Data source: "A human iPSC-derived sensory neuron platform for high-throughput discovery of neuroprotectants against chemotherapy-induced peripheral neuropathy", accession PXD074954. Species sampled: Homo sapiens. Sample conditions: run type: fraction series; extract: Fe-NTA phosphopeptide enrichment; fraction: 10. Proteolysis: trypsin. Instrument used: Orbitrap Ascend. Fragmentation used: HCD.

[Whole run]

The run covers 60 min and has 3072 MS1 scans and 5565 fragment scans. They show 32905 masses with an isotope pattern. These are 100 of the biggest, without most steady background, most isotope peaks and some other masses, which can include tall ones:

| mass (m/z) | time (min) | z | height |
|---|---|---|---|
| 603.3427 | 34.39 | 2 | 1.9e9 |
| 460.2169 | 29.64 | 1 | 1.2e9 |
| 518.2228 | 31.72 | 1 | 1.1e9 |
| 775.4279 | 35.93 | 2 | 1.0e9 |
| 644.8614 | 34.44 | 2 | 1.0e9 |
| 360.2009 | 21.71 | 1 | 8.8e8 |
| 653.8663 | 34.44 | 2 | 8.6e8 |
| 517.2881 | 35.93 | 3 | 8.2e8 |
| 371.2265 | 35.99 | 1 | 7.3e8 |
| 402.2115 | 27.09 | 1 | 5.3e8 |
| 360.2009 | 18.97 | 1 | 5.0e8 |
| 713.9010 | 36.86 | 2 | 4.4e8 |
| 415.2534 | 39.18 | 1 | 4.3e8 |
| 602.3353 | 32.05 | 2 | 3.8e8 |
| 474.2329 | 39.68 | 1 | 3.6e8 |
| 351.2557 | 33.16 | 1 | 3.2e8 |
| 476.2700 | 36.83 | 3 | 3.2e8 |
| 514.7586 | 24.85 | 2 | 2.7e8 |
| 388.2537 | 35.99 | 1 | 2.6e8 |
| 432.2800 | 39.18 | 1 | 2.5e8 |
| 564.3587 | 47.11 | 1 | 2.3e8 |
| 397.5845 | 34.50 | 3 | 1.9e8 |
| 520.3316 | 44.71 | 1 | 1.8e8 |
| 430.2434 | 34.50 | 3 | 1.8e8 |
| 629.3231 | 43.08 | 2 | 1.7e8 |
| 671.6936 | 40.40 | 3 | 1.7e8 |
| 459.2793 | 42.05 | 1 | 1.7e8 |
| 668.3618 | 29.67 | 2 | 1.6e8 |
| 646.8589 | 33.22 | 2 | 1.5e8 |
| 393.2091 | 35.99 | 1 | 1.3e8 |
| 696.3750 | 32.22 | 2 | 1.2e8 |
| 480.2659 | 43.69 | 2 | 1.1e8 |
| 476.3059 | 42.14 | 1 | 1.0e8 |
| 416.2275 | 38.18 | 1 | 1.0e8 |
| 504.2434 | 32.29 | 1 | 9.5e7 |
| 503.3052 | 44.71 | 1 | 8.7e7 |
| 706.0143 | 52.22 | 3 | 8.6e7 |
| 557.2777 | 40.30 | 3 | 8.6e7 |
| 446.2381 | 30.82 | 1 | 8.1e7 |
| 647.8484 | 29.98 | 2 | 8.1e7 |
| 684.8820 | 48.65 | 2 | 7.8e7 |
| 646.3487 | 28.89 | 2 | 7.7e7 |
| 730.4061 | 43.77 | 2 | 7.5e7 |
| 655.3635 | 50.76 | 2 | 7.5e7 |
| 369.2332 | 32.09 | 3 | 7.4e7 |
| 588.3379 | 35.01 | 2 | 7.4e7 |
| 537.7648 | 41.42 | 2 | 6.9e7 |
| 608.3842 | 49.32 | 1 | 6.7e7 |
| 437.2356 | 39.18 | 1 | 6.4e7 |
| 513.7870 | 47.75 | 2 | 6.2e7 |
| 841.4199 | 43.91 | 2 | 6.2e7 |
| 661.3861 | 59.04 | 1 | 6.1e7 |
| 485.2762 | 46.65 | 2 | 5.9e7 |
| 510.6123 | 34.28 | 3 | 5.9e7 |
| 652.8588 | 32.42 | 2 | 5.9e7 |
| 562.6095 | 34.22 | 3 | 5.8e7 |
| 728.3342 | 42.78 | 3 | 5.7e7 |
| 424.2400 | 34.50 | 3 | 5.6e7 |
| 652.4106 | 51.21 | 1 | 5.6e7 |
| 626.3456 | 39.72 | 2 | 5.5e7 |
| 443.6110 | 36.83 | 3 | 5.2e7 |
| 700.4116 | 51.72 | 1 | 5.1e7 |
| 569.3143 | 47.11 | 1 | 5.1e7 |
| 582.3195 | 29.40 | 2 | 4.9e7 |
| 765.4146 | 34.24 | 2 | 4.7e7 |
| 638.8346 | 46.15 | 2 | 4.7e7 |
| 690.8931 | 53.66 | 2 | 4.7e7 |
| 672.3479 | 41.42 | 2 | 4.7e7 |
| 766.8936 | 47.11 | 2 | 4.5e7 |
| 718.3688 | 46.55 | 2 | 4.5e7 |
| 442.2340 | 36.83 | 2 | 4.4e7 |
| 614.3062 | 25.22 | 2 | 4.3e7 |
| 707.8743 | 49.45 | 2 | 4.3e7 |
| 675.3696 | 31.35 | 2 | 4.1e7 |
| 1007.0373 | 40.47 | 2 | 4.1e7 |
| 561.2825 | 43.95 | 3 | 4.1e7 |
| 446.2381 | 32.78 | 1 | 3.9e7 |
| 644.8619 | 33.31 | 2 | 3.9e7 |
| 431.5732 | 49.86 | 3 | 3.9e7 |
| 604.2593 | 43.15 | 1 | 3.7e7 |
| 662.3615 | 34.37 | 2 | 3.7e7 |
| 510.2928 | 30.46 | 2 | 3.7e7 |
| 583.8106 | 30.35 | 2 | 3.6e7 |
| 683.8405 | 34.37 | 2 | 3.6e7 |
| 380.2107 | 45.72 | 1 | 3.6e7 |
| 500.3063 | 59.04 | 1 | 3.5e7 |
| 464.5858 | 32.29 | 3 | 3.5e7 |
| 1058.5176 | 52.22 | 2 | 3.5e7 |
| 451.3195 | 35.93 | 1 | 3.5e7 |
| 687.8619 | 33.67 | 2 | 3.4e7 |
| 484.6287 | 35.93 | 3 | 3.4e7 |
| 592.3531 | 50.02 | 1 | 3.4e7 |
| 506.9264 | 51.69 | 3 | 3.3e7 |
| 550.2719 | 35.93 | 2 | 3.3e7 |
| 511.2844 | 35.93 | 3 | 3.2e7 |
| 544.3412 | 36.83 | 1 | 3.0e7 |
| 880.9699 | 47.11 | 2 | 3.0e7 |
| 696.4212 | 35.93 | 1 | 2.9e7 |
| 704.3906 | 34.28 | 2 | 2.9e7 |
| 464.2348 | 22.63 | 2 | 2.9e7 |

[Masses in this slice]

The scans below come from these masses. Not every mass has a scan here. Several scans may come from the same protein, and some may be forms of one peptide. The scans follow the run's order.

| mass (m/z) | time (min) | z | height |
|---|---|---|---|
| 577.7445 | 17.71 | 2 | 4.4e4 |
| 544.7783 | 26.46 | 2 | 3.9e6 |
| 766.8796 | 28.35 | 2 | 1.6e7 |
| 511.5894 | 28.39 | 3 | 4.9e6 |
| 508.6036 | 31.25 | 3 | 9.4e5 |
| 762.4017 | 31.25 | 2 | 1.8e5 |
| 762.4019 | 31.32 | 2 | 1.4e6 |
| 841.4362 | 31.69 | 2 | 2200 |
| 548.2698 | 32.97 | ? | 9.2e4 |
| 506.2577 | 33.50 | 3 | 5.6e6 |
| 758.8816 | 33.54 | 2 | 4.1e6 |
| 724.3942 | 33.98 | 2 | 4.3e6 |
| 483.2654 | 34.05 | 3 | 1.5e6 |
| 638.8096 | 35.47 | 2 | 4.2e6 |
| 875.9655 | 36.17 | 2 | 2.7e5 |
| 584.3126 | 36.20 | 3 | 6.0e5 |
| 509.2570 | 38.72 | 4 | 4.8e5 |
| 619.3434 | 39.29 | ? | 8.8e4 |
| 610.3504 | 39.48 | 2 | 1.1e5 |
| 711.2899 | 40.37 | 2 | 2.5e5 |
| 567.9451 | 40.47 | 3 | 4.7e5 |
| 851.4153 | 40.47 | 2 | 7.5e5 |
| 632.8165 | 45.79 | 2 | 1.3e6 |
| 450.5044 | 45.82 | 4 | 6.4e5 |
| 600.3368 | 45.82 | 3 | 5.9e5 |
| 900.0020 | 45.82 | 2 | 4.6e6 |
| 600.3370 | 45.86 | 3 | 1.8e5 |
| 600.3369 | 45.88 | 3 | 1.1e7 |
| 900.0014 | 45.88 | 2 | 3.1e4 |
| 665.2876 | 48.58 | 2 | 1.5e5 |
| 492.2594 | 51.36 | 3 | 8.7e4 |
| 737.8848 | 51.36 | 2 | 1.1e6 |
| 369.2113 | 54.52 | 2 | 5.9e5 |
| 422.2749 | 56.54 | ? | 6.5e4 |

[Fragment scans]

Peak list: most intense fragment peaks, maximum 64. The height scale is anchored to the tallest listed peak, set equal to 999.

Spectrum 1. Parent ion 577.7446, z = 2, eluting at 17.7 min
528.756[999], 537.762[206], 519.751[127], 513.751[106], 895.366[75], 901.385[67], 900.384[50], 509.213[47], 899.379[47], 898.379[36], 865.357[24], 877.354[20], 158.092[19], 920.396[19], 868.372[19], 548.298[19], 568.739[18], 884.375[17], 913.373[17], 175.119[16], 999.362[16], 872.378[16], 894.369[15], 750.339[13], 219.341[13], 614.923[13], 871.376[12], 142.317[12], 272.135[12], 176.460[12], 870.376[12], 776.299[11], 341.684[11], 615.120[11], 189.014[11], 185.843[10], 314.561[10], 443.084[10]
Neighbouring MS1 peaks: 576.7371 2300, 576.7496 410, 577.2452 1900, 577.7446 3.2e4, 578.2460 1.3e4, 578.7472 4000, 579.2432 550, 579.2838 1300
Best candidate: [Acetyl]-M[Oxidation]QSEIAM[Oxidation]DR - 40%; alternatively other - 60%
What each peak is:
865.357 → b7
158.092 → y1-NH3
568.739 → parent-H2O 2+
175.119 → y1
750.339 → y6
272.135 → y2-H2O

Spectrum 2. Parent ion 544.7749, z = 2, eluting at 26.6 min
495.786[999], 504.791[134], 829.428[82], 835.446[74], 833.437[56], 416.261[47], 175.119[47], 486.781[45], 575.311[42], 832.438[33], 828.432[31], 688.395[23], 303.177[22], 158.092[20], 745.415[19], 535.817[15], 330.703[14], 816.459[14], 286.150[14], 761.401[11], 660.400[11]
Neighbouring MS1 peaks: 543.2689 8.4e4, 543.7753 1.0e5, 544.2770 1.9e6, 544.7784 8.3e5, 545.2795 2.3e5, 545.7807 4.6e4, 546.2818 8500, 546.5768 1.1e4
Best candidate: [TMTpro]-SNS[Phospho]IGAR - 55%; alternatively [TMTpro]-S[Phospho]NSIGAR - 45%
The site of the modification is ambiguous.
What each peak is for the first candidate:
495.786 → parent-H3PO4 2+
416.261 → y4
175.119 → y1
575.311 → b3-H3PO4
688.395 → b4-H3PO4
303.177 → y3
158.092 → y1-NH3
745.415 → b5-H3PO4
816.459 → b6-H3PO4
286.150 → y3-NH3

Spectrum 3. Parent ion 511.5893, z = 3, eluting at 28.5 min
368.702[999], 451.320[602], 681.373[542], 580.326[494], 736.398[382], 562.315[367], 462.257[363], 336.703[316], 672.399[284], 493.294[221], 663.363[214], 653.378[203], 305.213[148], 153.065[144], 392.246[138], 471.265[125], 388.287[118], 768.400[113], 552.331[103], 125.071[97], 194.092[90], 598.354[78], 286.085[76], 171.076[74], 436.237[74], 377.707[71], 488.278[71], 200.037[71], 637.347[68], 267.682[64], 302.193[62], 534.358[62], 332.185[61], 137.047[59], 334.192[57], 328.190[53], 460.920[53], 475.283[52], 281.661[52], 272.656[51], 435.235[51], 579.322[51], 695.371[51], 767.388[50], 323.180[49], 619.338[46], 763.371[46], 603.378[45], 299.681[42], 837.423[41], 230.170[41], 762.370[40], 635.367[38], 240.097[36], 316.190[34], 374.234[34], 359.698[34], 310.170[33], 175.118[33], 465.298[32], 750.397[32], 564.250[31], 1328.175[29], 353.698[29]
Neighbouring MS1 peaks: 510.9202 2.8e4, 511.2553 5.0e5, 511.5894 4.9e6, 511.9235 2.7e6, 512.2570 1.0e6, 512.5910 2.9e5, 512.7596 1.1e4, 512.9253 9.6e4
Best candidate: [TMTpro]-STSTSS[Phospho]M[Oxidation]K[TMTpro] - 98%
What each peak is:
451.320 → y1
681.373 → b4
580.326 → b3
562.315 → b3-H2O
493.294 → b2
663.363 → b4-H2O
653.378 → a4
305.213 → intact tag
392.246 → b1
768.400 → b5
552.331 → a3
598.354 → y2
377.707 → y4-H3PO4 2+
267.682 → y2-CH4SO 2+
534.358 → y2-CH4SO
334.192 → y3-H3PO4 2+
475.283 → b2-H2O
299.681 → y2 2+
837.423 → b6-H3PO4
465.298 → a2
750.397 → b5-H2O

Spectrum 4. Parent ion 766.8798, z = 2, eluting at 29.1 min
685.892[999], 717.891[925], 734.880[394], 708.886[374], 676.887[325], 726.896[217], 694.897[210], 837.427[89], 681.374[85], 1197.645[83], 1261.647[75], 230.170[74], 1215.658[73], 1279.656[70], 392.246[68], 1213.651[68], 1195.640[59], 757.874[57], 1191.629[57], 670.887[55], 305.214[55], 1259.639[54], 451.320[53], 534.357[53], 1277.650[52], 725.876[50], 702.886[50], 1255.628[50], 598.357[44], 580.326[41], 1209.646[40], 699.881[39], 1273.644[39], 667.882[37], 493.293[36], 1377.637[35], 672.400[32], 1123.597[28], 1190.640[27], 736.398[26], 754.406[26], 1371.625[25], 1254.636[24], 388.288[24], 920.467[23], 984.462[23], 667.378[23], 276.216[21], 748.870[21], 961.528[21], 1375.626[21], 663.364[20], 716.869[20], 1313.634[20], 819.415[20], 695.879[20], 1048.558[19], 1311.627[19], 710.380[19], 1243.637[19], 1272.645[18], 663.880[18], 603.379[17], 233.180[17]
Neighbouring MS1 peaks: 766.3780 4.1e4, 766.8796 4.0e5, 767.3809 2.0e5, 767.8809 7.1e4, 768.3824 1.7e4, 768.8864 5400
The same neutral mass as scan 3, in a different charge state. Recurring here: scan 3's b1, b2, b3, b4, y1 and y2.
Best candidate: [TMTpro]-STSTSS[Phospho]M[Oxidation]K[TMTpro] - 60%; alternatively [TMTpro]-STSTS[Phospho]SM[Oxidation]K[TMTpro] - 35%
The site of the modification is ambiguous.
What each peak is for the first candidate:
717.891 → parent-H3PO4 2+
734.880 → parent-CH4SO 2+
837.427 → b6-H3PO4
681.374 → b4
392.246 → b1
757.874 → parent-H2O 2+
305.214 → intact tag
451.320 → y1
534.357 → y2-CH4SO
598.357 → y2
580.326 → b3
493.293 → b2
754.406 → y4-H3PO4
984.462 → b7-H3PO4
667.378 → y3-H3PO4
663.364 → b4-H2O

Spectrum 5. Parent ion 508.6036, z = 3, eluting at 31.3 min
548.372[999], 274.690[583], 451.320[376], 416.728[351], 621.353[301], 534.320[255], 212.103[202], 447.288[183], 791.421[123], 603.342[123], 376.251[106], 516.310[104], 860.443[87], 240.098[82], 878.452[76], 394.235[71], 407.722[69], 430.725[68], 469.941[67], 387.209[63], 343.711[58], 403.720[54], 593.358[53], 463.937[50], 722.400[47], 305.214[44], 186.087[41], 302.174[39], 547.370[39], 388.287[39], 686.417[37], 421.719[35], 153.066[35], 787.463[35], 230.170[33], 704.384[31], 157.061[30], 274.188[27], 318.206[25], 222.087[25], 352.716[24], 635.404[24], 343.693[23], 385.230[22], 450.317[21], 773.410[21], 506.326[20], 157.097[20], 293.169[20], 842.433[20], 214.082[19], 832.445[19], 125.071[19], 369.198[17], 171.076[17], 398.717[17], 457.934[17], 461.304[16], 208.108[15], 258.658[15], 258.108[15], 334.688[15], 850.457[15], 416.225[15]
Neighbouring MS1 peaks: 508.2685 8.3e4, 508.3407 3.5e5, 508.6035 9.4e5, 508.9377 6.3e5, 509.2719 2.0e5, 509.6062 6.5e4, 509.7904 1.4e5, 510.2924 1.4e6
Best candidate: [TMTpro]-AASSTS[Phospho]SPK[TMTpro] - 95%
What each peak is:
548.372 → y2
274.690 → y2 2+
451.320 → y1
621.353 → b4
534.320 → b3
447.288 → b2
791.421 → b6-H3PO4
603.342 → b4-H2O
376.251 → b1
516.310 → b3-H2O
878.452 → b7-H3PO4
593.358 → a4
722.400 → b5
305.214 → intact tag
704.384 → b5-H2O
318.206 → y3 2+
352.716 → y4-H3PO4 2+
635.404 → y3
506.326 → a3

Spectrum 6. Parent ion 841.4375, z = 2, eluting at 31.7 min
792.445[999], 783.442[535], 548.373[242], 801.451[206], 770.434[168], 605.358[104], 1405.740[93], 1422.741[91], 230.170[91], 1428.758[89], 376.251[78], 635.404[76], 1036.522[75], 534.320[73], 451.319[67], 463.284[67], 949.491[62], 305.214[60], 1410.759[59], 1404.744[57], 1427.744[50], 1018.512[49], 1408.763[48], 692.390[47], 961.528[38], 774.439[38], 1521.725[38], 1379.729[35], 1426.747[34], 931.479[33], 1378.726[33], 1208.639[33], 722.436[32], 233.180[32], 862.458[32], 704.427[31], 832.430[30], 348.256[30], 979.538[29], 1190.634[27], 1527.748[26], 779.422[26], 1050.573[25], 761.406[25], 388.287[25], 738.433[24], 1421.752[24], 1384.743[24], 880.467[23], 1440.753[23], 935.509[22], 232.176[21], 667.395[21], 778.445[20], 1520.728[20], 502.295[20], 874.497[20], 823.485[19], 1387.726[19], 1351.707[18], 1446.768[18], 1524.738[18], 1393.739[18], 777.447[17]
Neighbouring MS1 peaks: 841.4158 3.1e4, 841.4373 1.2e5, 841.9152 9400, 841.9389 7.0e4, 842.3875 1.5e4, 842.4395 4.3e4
Best candidate: [TMTpro]-ASAASSTS[Phospho]SPK[TMTpro] - 45%; alternatively [TMTpro]-ASAASS[Phospho]TSSPK[TMTpro] - 40%; alternatively [TMTpro]-ASAASST[Phospho]SSPK[TMTpro] - 10%
The site of the modification is ambiguous.
What each peak is for the first candidate:
792.445 → parent-H3PO4 2+
548.373 → y2
605.358 → b4
376.251 → b1
635.404 → y3
1036.522 → b9-H3PO4
534.320 → b3
451.319 → y1
463.284 → b2
949.491 → b8-H3PO4
305.214 → intact tag
692.390 → b5
1208.639 → y10-H3PO4
862.458 → b7-H2O
704.427 → y4-H3PO4
832.430 → parent-H2O 2+
348.256 → a1
979.538 → y7-H3PO4
779.422 → b6
1050.573 → y8-H3PO4
761.406 → b6-H2O
880.467 → b7

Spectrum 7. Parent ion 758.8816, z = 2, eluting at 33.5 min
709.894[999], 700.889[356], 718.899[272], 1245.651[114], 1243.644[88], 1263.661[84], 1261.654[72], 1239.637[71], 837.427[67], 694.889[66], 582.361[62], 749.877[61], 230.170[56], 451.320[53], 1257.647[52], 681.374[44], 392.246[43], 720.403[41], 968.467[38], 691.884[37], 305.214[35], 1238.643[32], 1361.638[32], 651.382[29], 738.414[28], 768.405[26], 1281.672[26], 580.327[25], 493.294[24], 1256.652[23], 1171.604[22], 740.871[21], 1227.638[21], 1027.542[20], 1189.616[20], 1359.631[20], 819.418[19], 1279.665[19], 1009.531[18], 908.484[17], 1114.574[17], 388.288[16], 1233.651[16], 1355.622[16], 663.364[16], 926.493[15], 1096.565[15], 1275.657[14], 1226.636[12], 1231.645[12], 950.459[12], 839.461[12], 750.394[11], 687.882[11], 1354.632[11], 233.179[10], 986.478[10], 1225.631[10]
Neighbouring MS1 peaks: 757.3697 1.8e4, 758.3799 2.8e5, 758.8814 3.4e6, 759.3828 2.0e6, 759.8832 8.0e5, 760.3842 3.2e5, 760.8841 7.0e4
Compared with scan 3, the neutral mass is about 16.00 Da lighter. The peaks in common include scan 3's b1, b2, b3, b4, b5 and y1. Moved by the same mass: that scan's y2 to 582.361.
Best candidate: [TMTpro]-STSTSS[Phospho]MK[TMTpro] - 98%
What each peak is:
709.894 → parent-H3PO4 2+
837.427 → b6-H3PO4
582.361 → y2
749.877 → parent-H2O 2+
451.320 → y1
681.374 → b4
392.246 → b1
968.467 → b7-H3PO4
305.214 → intact tag
651.382 → y3-H3PO4
738.414 → y4-H3PO4
768.405 → b5
580.327 → b3
493.294 → b2
1027.542 → y7-H3PO4
663.364 → b4-H2O
926.493 → y6-H3PO4
839.461 → y5-H3PO4
750.394 → b5-H2O

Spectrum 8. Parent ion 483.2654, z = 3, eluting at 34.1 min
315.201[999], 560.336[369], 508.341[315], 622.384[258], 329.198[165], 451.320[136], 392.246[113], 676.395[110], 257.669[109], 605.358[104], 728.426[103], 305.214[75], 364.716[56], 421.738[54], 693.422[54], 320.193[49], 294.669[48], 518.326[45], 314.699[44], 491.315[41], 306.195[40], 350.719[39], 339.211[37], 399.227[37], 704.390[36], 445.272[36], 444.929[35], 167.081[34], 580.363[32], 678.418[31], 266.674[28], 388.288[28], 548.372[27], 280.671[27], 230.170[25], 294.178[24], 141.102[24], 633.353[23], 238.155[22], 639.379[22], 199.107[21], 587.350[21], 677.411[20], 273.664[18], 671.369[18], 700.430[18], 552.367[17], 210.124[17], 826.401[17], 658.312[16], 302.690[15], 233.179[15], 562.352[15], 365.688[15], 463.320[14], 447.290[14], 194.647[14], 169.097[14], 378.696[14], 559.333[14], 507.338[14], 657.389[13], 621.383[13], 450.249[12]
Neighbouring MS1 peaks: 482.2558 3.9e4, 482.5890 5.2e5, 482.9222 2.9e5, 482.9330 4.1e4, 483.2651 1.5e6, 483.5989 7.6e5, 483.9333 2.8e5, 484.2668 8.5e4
Best candidate: [TMTpro]-SVS[Phospho]PANGK[TMTpro] - 99%
What each peak is:
560.336 → b3-H3PO4
508.341 → y2
622.384 → y3
451.320 → y1
392.246 → b1
676.395 → y4-NH3
605.358 → y3-NH3
728.426 → b5-H3PO4
305.214 → intact tag
693.422 → y4
491.315 → b2
826.401 → b5
658.312 → b3
463.320 → a2
657.389 → b4-H3PO4

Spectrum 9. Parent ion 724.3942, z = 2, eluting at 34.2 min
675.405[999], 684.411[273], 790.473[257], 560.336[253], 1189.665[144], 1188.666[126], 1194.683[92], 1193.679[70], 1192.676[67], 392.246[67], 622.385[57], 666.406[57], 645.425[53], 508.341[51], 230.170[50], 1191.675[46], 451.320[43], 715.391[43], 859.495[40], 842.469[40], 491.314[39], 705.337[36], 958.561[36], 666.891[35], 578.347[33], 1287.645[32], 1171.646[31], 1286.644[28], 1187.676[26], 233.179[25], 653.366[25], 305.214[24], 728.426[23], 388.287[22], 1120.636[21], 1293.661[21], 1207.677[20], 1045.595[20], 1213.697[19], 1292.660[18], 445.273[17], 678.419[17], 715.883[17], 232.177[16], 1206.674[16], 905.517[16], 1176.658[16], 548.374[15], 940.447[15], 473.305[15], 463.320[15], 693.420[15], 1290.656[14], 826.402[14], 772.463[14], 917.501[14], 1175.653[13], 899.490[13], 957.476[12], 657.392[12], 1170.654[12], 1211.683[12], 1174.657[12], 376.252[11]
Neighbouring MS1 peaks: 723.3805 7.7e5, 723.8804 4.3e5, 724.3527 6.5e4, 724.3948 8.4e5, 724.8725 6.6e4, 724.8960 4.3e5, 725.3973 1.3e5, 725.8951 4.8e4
The same neutral mass as scan 8, in a different charge state and at about the same time. Recurring here: that scan's b1, b2, b5, y1, y2, y3 and y4.
Best candidate: [TMTpro]-SVS[Phospho]PANGK[TMTpro] - 99%
What each peak is:
675.405 → parent-H3PO4 2+
790.473 → y5
560.336 → b3-H3PO4
392.246 → b1
622.385 → y3
508.341 → y2
451.320 → y1
715.391 → parent-H2O 2+
859.495 → y6-H3PO4
842.469 → b6-H3PO4
491.314 → b2
958.561 → y7-H3PO4
305.214 → intact tag
728.426 → b5-H3PO4
715.883 → parent-NH3 2+
940.447 → b6
473.305 → b2-H2O
463.320 → a2
693.420 → y4
826.402 → b5
899.490 → b7-H3PO4
957.476 → y6
657.392 → b4-H3PO4

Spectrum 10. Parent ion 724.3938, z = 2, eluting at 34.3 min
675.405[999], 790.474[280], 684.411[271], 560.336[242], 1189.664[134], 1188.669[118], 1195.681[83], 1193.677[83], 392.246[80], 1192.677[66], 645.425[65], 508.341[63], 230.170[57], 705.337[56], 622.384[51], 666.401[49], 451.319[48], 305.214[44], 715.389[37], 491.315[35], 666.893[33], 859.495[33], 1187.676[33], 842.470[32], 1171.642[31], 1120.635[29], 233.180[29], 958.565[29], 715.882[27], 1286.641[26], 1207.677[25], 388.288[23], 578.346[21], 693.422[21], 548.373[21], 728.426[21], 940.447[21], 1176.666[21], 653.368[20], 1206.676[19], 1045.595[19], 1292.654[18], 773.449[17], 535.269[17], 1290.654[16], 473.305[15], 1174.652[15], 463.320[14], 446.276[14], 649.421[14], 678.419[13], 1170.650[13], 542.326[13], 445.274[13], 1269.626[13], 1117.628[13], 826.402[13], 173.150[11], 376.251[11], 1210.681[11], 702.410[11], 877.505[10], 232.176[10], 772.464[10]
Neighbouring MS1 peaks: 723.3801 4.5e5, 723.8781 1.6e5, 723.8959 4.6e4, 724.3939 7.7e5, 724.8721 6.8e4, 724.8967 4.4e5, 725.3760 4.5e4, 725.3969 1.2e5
The same precursor as scan 9 and at about the same time. Recurring here: that scan's b2, b5, b6, y1, y2, y3, y4 and y5.
Best candidate: [TMTpro]-SVS[Phospho]PANGK[TMTpro] - 99%
What each peak is:
675.405 → parent-H3PO4 2+
790.474 → y5
560.336 → b3-H3PO4
392.246 → b1
508.341 → y2
622.384 → y3
451.319 → y1
305.214 → intact tag
715.389 → parent-H2O 2+
491.315 → b2
859.495 → y6-H3PO4
842.470 → b6-H3PO4
958.565 → y7-H3PO4
715.882 → parent-NH3 2+
693.422 → y4
728.426 → b5-H3PO4
940.447 → b6
773.449 → y5-NH3
473.305 → b2-H2O
463.320 → a2
826.402 → b5

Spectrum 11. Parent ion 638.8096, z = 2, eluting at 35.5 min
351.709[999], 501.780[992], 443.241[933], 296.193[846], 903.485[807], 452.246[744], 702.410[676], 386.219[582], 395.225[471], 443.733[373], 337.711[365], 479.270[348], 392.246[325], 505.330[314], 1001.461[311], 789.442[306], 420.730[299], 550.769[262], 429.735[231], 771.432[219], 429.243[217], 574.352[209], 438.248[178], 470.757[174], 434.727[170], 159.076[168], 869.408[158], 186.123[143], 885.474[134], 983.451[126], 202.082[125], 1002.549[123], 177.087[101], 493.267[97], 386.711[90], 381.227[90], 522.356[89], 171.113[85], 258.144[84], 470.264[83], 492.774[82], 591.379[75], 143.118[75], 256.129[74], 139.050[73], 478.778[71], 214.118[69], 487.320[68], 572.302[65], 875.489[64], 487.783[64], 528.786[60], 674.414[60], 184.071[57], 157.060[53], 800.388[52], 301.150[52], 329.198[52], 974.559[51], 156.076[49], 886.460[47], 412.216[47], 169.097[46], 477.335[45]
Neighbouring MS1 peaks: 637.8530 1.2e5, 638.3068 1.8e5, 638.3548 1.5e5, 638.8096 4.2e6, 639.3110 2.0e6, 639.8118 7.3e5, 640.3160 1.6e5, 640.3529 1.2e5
Best candidate: [TMTpro]-SLS[Phospho]QSNVAS - 99%
What each peak is:
903.485 → b6-H3PO4
702.410 → b4-H3PO4
392.246 → b1
505.330 → b2
1001.461 → b6
789.442 → b5-H3PO4
574.352 → b3-H3PO4
159.076 → y2-H2O
869.408 → b5-H2O
983.451 → b6-H2O
1002.549 → b7-H3PO4
177.087 → y2
258.144 → y3-H2O
487.320 → b2-H2O
800.388 → b4
301.150 → internal-SNV
477.335 → a2

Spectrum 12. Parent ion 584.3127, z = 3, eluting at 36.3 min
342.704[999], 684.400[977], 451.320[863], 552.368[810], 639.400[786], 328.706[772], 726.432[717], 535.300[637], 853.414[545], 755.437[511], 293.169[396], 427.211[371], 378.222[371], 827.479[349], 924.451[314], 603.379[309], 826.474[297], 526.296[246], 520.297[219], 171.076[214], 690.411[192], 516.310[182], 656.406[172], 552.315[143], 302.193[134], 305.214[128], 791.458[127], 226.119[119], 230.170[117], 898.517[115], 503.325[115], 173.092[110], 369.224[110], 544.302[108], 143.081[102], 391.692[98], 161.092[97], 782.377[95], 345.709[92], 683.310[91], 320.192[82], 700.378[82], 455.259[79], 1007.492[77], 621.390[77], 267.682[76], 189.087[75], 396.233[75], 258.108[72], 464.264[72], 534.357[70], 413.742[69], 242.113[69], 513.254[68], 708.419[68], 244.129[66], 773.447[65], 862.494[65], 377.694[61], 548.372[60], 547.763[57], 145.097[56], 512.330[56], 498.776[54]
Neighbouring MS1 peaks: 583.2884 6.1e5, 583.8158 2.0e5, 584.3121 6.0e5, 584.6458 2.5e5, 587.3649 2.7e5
Best candidate: [TMTpro]-PNS[Phospho]VAATSSTK[TMTpro] - 99%
What each peak is:
684.400 → b4-H3PO4
451.320 → y1
552.368 → y2
639.400 → y3
726.432 → y4
853.414 → b5
755.437 → b5-H3PO4
827.479 → y5
924.451 → b6
826.474 → b6-H3PO4
526.296 → y8-NH3 2+
171.076 → internal-TS-H2O
516.310 → b2
305.214 → intact tag
226.119 → internal-AAT-H2O
898.517 → y6
173.092 → internal-AT
143.081 → internal-AA
161.092 → internal-TS-CO
782.377 → b4
683.310 → b3
1007.492 → b7-H2O
621.390 → y3-H2O
267.682 → y2-H2O 2+
189.087 → internal-TS
534.357 → y2-H2O
708.419 → y4-H2O
244.129 → internal-AAT
145.097 → internal-AT-CO

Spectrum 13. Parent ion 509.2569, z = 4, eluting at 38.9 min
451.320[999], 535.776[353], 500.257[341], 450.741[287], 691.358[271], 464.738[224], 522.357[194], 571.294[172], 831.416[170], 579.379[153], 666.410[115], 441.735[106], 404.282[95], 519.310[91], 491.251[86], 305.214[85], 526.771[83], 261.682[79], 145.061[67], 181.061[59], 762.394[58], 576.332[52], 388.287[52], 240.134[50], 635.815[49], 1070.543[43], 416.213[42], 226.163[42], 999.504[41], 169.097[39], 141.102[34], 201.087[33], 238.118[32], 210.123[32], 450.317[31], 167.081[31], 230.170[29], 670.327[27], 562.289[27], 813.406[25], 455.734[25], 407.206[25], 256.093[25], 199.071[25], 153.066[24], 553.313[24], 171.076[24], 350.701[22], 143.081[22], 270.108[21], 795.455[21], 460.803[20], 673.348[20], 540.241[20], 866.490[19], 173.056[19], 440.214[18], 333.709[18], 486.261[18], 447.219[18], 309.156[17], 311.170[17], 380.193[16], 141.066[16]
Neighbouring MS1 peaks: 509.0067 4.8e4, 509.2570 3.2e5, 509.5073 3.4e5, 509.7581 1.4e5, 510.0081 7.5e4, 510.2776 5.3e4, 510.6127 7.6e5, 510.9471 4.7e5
Best candidate: [TMTpro]-VN[Deamidated]GDAS[Phospho]PAAAESGAK[TMTpro] - 90%
What each peak is:
451.320 → y1
691.358 → b4
522.357 → y2
831.416 → b6-H3PO4
579.379 → y3
666.410 → y4
404.282 → b1
519.310 → b2
305.214 → intact tag
261.682 → y2 2+
145.061 → internal-SG
762.394 → b5
576.332 → b3
240.134 → internal-PAA
1070.543 → b9-H3PO4
226.163 → y1 2+
999.504 → b8-H3PO4
169.097 → internal-PA
141.102 → internal-PA-CO
201.087 → internal-AE
553.313 → y9 2+
143.081 → internal-AA
795.455 → y5
673.348 → b4-H2O
866.490 → y6
173.056 → internal-N[Deamidated]G
440.214 → internal-PAAAE
333.709 → y4 2+
311.170 → internal-PAAA

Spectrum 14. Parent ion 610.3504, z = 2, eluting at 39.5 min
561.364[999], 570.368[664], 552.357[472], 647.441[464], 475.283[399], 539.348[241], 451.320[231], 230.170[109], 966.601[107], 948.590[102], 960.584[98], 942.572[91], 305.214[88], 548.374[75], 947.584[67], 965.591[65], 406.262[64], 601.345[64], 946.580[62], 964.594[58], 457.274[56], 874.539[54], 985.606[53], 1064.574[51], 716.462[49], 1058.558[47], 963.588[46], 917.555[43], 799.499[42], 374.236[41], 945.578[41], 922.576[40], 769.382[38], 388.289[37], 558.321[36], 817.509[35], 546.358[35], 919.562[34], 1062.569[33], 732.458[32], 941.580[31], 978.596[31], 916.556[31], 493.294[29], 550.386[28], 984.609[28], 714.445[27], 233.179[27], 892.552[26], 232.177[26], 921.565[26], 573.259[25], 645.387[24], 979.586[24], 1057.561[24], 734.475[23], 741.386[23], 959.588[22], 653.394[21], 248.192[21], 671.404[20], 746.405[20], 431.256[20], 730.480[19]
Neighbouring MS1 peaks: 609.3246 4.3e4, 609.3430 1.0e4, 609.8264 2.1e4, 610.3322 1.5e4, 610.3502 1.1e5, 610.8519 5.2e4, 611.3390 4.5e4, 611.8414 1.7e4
Best candidate: no reliable match

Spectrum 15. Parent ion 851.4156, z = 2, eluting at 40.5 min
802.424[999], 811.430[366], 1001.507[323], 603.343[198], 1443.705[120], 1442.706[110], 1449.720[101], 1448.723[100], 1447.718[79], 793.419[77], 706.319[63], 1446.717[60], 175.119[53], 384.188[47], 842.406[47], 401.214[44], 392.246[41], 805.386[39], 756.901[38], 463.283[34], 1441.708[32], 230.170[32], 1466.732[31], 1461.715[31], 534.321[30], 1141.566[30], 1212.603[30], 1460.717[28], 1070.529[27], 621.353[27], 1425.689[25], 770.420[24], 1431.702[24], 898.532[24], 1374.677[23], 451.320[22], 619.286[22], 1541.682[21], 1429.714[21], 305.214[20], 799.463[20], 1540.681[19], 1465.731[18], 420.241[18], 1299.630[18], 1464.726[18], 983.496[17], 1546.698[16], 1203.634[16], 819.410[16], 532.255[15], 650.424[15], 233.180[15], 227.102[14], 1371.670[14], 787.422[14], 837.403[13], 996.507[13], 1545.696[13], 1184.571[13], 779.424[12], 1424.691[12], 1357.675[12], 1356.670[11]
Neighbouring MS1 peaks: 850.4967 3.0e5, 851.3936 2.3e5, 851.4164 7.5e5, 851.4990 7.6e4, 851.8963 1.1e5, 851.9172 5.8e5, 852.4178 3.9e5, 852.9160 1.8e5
Best candidate: [TMTpro]-SAAS[Phospho]PVVSSMPER - 99%
What each peak is:
802.424 → parent-H3PO4 2+
1001.507 → y9
603.343 → b4-H3PO4
706.319 → y6
175.119 → y1
384.188 → y3-NH3
842.406 → parent-H2O 2+
401.214 → y3
392.246 → b1
805.386 → y7
463.283 → b2
534.321 → b3
1141.566 → y11-H3PO4
1212.603 → y12-H3PO4
1070.529 → y10-H3PO4
898.532 → b7-H3PO4
619.286 → y5
305.214 → intact tag
799.463 → b6-H3PO4
983.496 → y9-H2O
1203.634 → b10-H3PO4
532.255 → y4
227.102 → internal-PE
996.507 → b7

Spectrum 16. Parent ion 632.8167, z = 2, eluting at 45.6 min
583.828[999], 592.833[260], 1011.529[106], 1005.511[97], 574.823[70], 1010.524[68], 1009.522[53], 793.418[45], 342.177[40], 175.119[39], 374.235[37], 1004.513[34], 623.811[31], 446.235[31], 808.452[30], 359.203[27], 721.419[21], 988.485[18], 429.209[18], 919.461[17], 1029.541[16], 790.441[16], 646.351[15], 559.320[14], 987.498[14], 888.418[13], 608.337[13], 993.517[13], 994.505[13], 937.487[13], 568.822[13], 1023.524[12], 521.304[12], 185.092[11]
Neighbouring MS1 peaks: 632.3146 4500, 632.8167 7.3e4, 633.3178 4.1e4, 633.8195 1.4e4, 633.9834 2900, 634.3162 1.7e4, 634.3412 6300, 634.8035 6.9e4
Best candidate: [TMTpro]-S[Phospho]FSISPSR - 99%
What each peak is:
583.828 → parent-H3PO4 2+
793.418 → y7
342.177 → y3-NH3
175.119 → y1
623.811 → parent-H2O 2+
446.235 → y4
808.452 → b5-H3PO4
359.203 → y3
721.419 → b4-H3PO4
429.209 → y4-NH3
646.351 → y6
559.320 → y5
888.418 → b5-H2O
608.337 → b3-H3PO4
521.304 → b2-H3PO4
185.092 → internal-SP

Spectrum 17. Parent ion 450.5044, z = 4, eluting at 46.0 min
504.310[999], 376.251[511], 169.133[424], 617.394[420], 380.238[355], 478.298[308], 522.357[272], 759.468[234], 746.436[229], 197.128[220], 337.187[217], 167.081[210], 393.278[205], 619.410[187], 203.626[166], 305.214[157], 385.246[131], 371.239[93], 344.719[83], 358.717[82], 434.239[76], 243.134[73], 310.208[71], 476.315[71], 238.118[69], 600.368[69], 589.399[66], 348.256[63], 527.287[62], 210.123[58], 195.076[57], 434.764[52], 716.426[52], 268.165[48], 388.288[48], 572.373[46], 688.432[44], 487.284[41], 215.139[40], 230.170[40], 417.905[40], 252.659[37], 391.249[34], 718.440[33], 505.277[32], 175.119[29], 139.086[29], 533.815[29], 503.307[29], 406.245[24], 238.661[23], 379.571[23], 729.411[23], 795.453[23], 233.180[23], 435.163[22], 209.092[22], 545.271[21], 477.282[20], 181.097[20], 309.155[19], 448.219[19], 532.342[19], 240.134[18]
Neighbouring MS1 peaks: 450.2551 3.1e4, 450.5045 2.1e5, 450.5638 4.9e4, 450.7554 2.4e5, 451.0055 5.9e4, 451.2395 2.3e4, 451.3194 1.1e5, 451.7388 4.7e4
Best candidate: [TMTpro]-AQLEPVAS[Phospho]PAK[TMTpro] - 99%
What each peak is:
504.310 → b2
376.251 → b1
169.133 → internal-PV-CO
617.394 → b3
380.238 → y5-H3PO4 2+
478.298 → y7-H3PO4 2+
522.357 → y2
759.468 → y5-H3PO4
746.436 → b4
197.128 → internal-PV
619.410 → y3
305.214 → intact tag
344.719 → y4-H3PO4 2+
243.134 → internal-LE
310.208 → y3 2+
476.315 → a2
600.368 → b3-NH3
589.399 → a3
348.256 → a1
527.287 → y7 2+
268.165 → internal-PVA
688.432 → y4-H3PO4
487.284 → b2-NH3
215.139 → internal-LE-CO
718.440 → a4
729.411 → b4-NH3
435.163 → internal-PVAS[Phospho]

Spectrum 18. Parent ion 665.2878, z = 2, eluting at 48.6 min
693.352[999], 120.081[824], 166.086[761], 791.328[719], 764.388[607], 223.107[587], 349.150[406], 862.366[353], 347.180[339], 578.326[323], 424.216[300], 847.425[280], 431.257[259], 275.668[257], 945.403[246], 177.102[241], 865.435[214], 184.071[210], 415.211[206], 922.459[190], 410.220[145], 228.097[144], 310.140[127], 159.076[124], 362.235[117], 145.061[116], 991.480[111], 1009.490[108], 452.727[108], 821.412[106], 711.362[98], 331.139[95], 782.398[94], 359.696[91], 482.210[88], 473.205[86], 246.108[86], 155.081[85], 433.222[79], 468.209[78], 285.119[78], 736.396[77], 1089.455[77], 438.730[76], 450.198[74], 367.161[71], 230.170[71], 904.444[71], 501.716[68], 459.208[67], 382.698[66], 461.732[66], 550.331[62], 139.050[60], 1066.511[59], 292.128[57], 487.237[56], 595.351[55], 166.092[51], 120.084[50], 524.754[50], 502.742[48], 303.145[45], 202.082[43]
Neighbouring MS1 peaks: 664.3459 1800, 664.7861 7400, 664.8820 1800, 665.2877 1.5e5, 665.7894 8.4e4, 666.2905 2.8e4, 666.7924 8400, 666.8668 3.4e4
Best candidate: [TMTpro]-GS[Phospho]FDATGSGF - 99%
What each peak is:
693.352 → b4-H3PO4
120.081 → immonium F
166.086 → y1
791.328 → b4
764.388 → b5-H3PO4
223.107 → y2
349.150 → y4-H2O
862.366 → b5
578.326 → b3-H3PO4
431.257 → b2-H3PO4
945.403 → b6-H2O
865.435 → b6-H3PO4
184.071 → internal-GSG-H2O
922.459 → b7-H3PO4
228.097 → internal-TGS-H2O
310.140 → y3
159.076 → internal-TG
362.235 → b1
145.061 → internal-GS
1009.490 → b8-H3PO4
246.108 → internal-TGS
468.209 → y5
1089.455 → b8-H2O
450.198 → y5-H2O
367.161 → y4
1066.511 → b9-H3PO4
292.128 → y3-H2O
202.082 → internal-GSG

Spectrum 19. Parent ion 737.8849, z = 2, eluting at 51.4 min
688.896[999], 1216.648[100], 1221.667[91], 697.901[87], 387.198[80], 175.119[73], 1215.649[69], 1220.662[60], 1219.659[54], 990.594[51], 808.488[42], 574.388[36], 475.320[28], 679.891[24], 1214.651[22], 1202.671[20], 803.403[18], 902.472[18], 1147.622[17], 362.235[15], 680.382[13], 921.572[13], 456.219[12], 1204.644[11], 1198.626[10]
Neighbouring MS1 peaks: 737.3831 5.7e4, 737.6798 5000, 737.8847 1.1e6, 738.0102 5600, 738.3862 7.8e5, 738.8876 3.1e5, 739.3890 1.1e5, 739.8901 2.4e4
Best candidate: [TMTpro]-GIVYAIS[Phospho]PDR - 99%
What each peak is:
688.896 → parent-H3PO4 2+
387.198 → y3
175.119 → y1
990.594 → b7-H3PO4
808.488 → b5
574.388 → b3
475.320 → b2
1202.671 → b9-H3PO4
803.403 → y7-H3PO4
902.472 → y8-H3PO4
362.235 → b1
921.572 → b6
456.219 → y4-H3PO4

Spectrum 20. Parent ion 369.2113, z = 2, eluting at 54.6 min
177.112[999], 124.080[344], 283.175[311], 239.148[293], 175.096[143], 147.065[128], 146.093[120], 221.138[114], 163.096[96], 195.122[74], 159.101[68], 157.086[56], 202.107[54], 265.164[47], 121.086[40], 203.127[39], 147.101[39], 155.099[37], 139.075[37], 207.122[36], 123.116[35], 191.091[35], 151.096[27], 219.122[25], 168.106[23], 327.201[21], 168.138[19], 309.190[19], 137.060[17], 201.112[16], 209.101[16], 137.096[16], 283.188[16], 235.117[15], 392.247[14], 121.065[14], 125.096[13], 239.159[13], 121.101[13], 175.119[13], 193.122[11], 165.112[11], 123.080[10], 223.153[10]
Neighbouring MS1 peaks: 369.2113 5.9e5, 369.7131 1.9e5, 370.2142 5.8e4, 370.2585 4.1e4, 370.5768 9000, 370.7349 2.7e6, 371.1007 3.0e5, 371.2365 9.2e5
Best candidate: unassigned

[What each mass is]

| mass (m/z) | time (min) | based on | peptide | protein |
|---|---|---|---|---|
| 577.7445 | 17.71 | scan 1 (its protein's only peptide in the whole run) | [Acetyl]-M[Oxidation]QSEIAM[Oxidation]DR (only a guess) | CDK16, if the peptide is right (rests on one peptide) |
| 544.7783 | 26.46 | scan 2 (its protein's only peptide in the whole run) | [TMTpro]-SNS[Phospho]IGAR (site uncertain) | MAST3 (rests on one peptide) |
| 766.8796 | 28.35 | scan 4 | [TMTpro]-STSTSS[Phospho]M[Oxidation]K[TMTpro] (site uncertain) | MAP4 |
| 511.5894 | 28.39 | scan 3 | [TMTpro]-STSTSS[Phospho]M[Oxidation]K[TMTpro] | MAP4 |
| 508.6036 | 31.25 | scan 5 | [TMTpro]-AASSTS[Phospho]SPK[TMTpro] | MARCKS |
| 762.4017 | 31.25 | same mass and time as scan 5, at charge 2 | [TMTpro]-AASSTS[Phospho]SPK[TMTpro] | MARCKS |
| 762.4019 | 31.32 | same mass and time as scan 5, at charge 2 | [TMTpro]-AASSTS[Phospho]SPK[TMTpro] | MARCKS |
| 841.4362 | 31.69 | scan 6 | [TMTpro]-ASAASSTS[Phospho]SPK[TMTpro] (site uncertain) | MARCKS |
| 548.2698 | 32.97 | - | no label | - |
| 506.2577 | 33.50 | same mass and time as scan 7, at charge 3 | [TMTpro]-STSTSS[Phospho]MK[TMTpro] | MAP4 |
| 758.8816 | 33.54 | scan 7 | [TMTpro]-STSTSS[Phospho]MK[TMTpro] | MAP4 |
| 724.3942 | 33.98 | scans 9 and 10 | [TMTpro]-SVS[Phospho]PANGK[TMTpro] | NHSL1 |
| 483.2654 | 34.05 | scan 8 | [TMTpro]-SVS[Phospho]PANGK[TMTpro] | NHSL1 |
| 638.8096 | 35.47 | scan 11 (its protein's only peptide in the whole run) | [TMTpro]-SLS[Phospho]QSNVAS | ADCY2 (rests on one peptide) |
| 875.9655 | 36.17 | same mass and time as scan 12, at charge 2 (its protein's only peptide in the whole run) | [TMTpro]-PNS[Phospho]VAATSSTK[TMTpro] | TANC1 (rests on one peptide) |
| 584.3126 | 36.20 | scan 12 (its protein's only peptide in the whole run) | [TMTpro]-PNS[Phospho]VAATSSTK[TMTpro] | TANC1 (rests on one peptide) |
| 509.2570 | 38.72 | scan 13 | [TMTpro]-VN[Deamidated]GDAS[Phospho]PAAAESGAK[TMTpro] | MARCKS |
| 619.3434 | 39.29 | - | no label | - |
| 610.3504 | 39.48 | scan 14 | no label | - |
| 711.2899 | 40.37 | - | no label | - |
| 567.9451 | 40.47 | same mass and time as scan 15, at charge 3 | [TMTpro]-SAAS[Phospho]PVVSSMPER | SON |
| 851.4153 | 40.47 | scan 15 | [TMTpro]-SAAS[Phospho]PVVSSMPER | SON |
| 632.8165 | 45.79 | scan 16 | [TMTpro]-S[Phospho]FSISPSR | SON |
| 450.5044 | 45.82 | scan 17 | [TMTpro]-AQLEPVAS[Phospho]PAK[TMTpro] | PLEC |
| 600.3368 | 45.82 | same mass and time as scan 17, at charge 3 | [TMTpro]-AQLEPVAS[Phospho]PAK[TMTpro] | PLEC |
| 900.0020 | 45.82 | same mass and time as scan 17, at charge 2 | [TMTpro]-AQLEPVAS[Phospho]PAK[TMTpro] | PLEC |
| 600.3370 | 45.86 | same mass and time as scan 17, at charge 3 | [TMTpro]-AQLEPVAS[Phospho]PAK[TMTpro] | PLEC |
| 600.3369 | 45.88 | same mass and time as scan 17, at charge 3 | [TMTpro]-AQLEPVAS[Phospho]PAK[TMTpro] | PLEC |
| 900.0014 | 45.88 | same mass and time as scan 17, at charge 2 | [TMTpro]-AQLEPVAS[Phospho]PAK[TMTpro] | PLEC |
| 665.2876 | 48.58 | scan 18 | [TMTpro]-GS[Phospho]FDATGSGF | PLEC |
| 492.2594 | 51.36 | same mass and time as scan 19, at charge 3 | [TMTpro]-GIVYAIS[Phospho]PDR | DCLK1 |
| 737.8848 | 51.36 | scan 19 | [TMTpro]-GIVYAIS[Phospho]PDR | DCLK1 |
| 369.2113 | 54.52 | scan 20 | no label | - |
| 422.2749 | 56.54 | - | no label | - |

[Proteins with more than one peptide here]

- Scans 5, 6 and 13: 3 peptides of Myristoylated alanine-rich C-kinase substrate (MARCKS, P29966). These scans cover residues 41-55 and 127-137 of its 332 residues.
- Scans 15 and 16: 2 peptides of Protein SON (SON, P18583). These scans cover residues 1766-1778 and 1948-1955 of its 2426 residues.
- Scans 17 and 18: 2 peptides of Plectin (PLEC, Q15149). These scans cover residues 1428-1438 and 4641-4650 of its 4684 residues.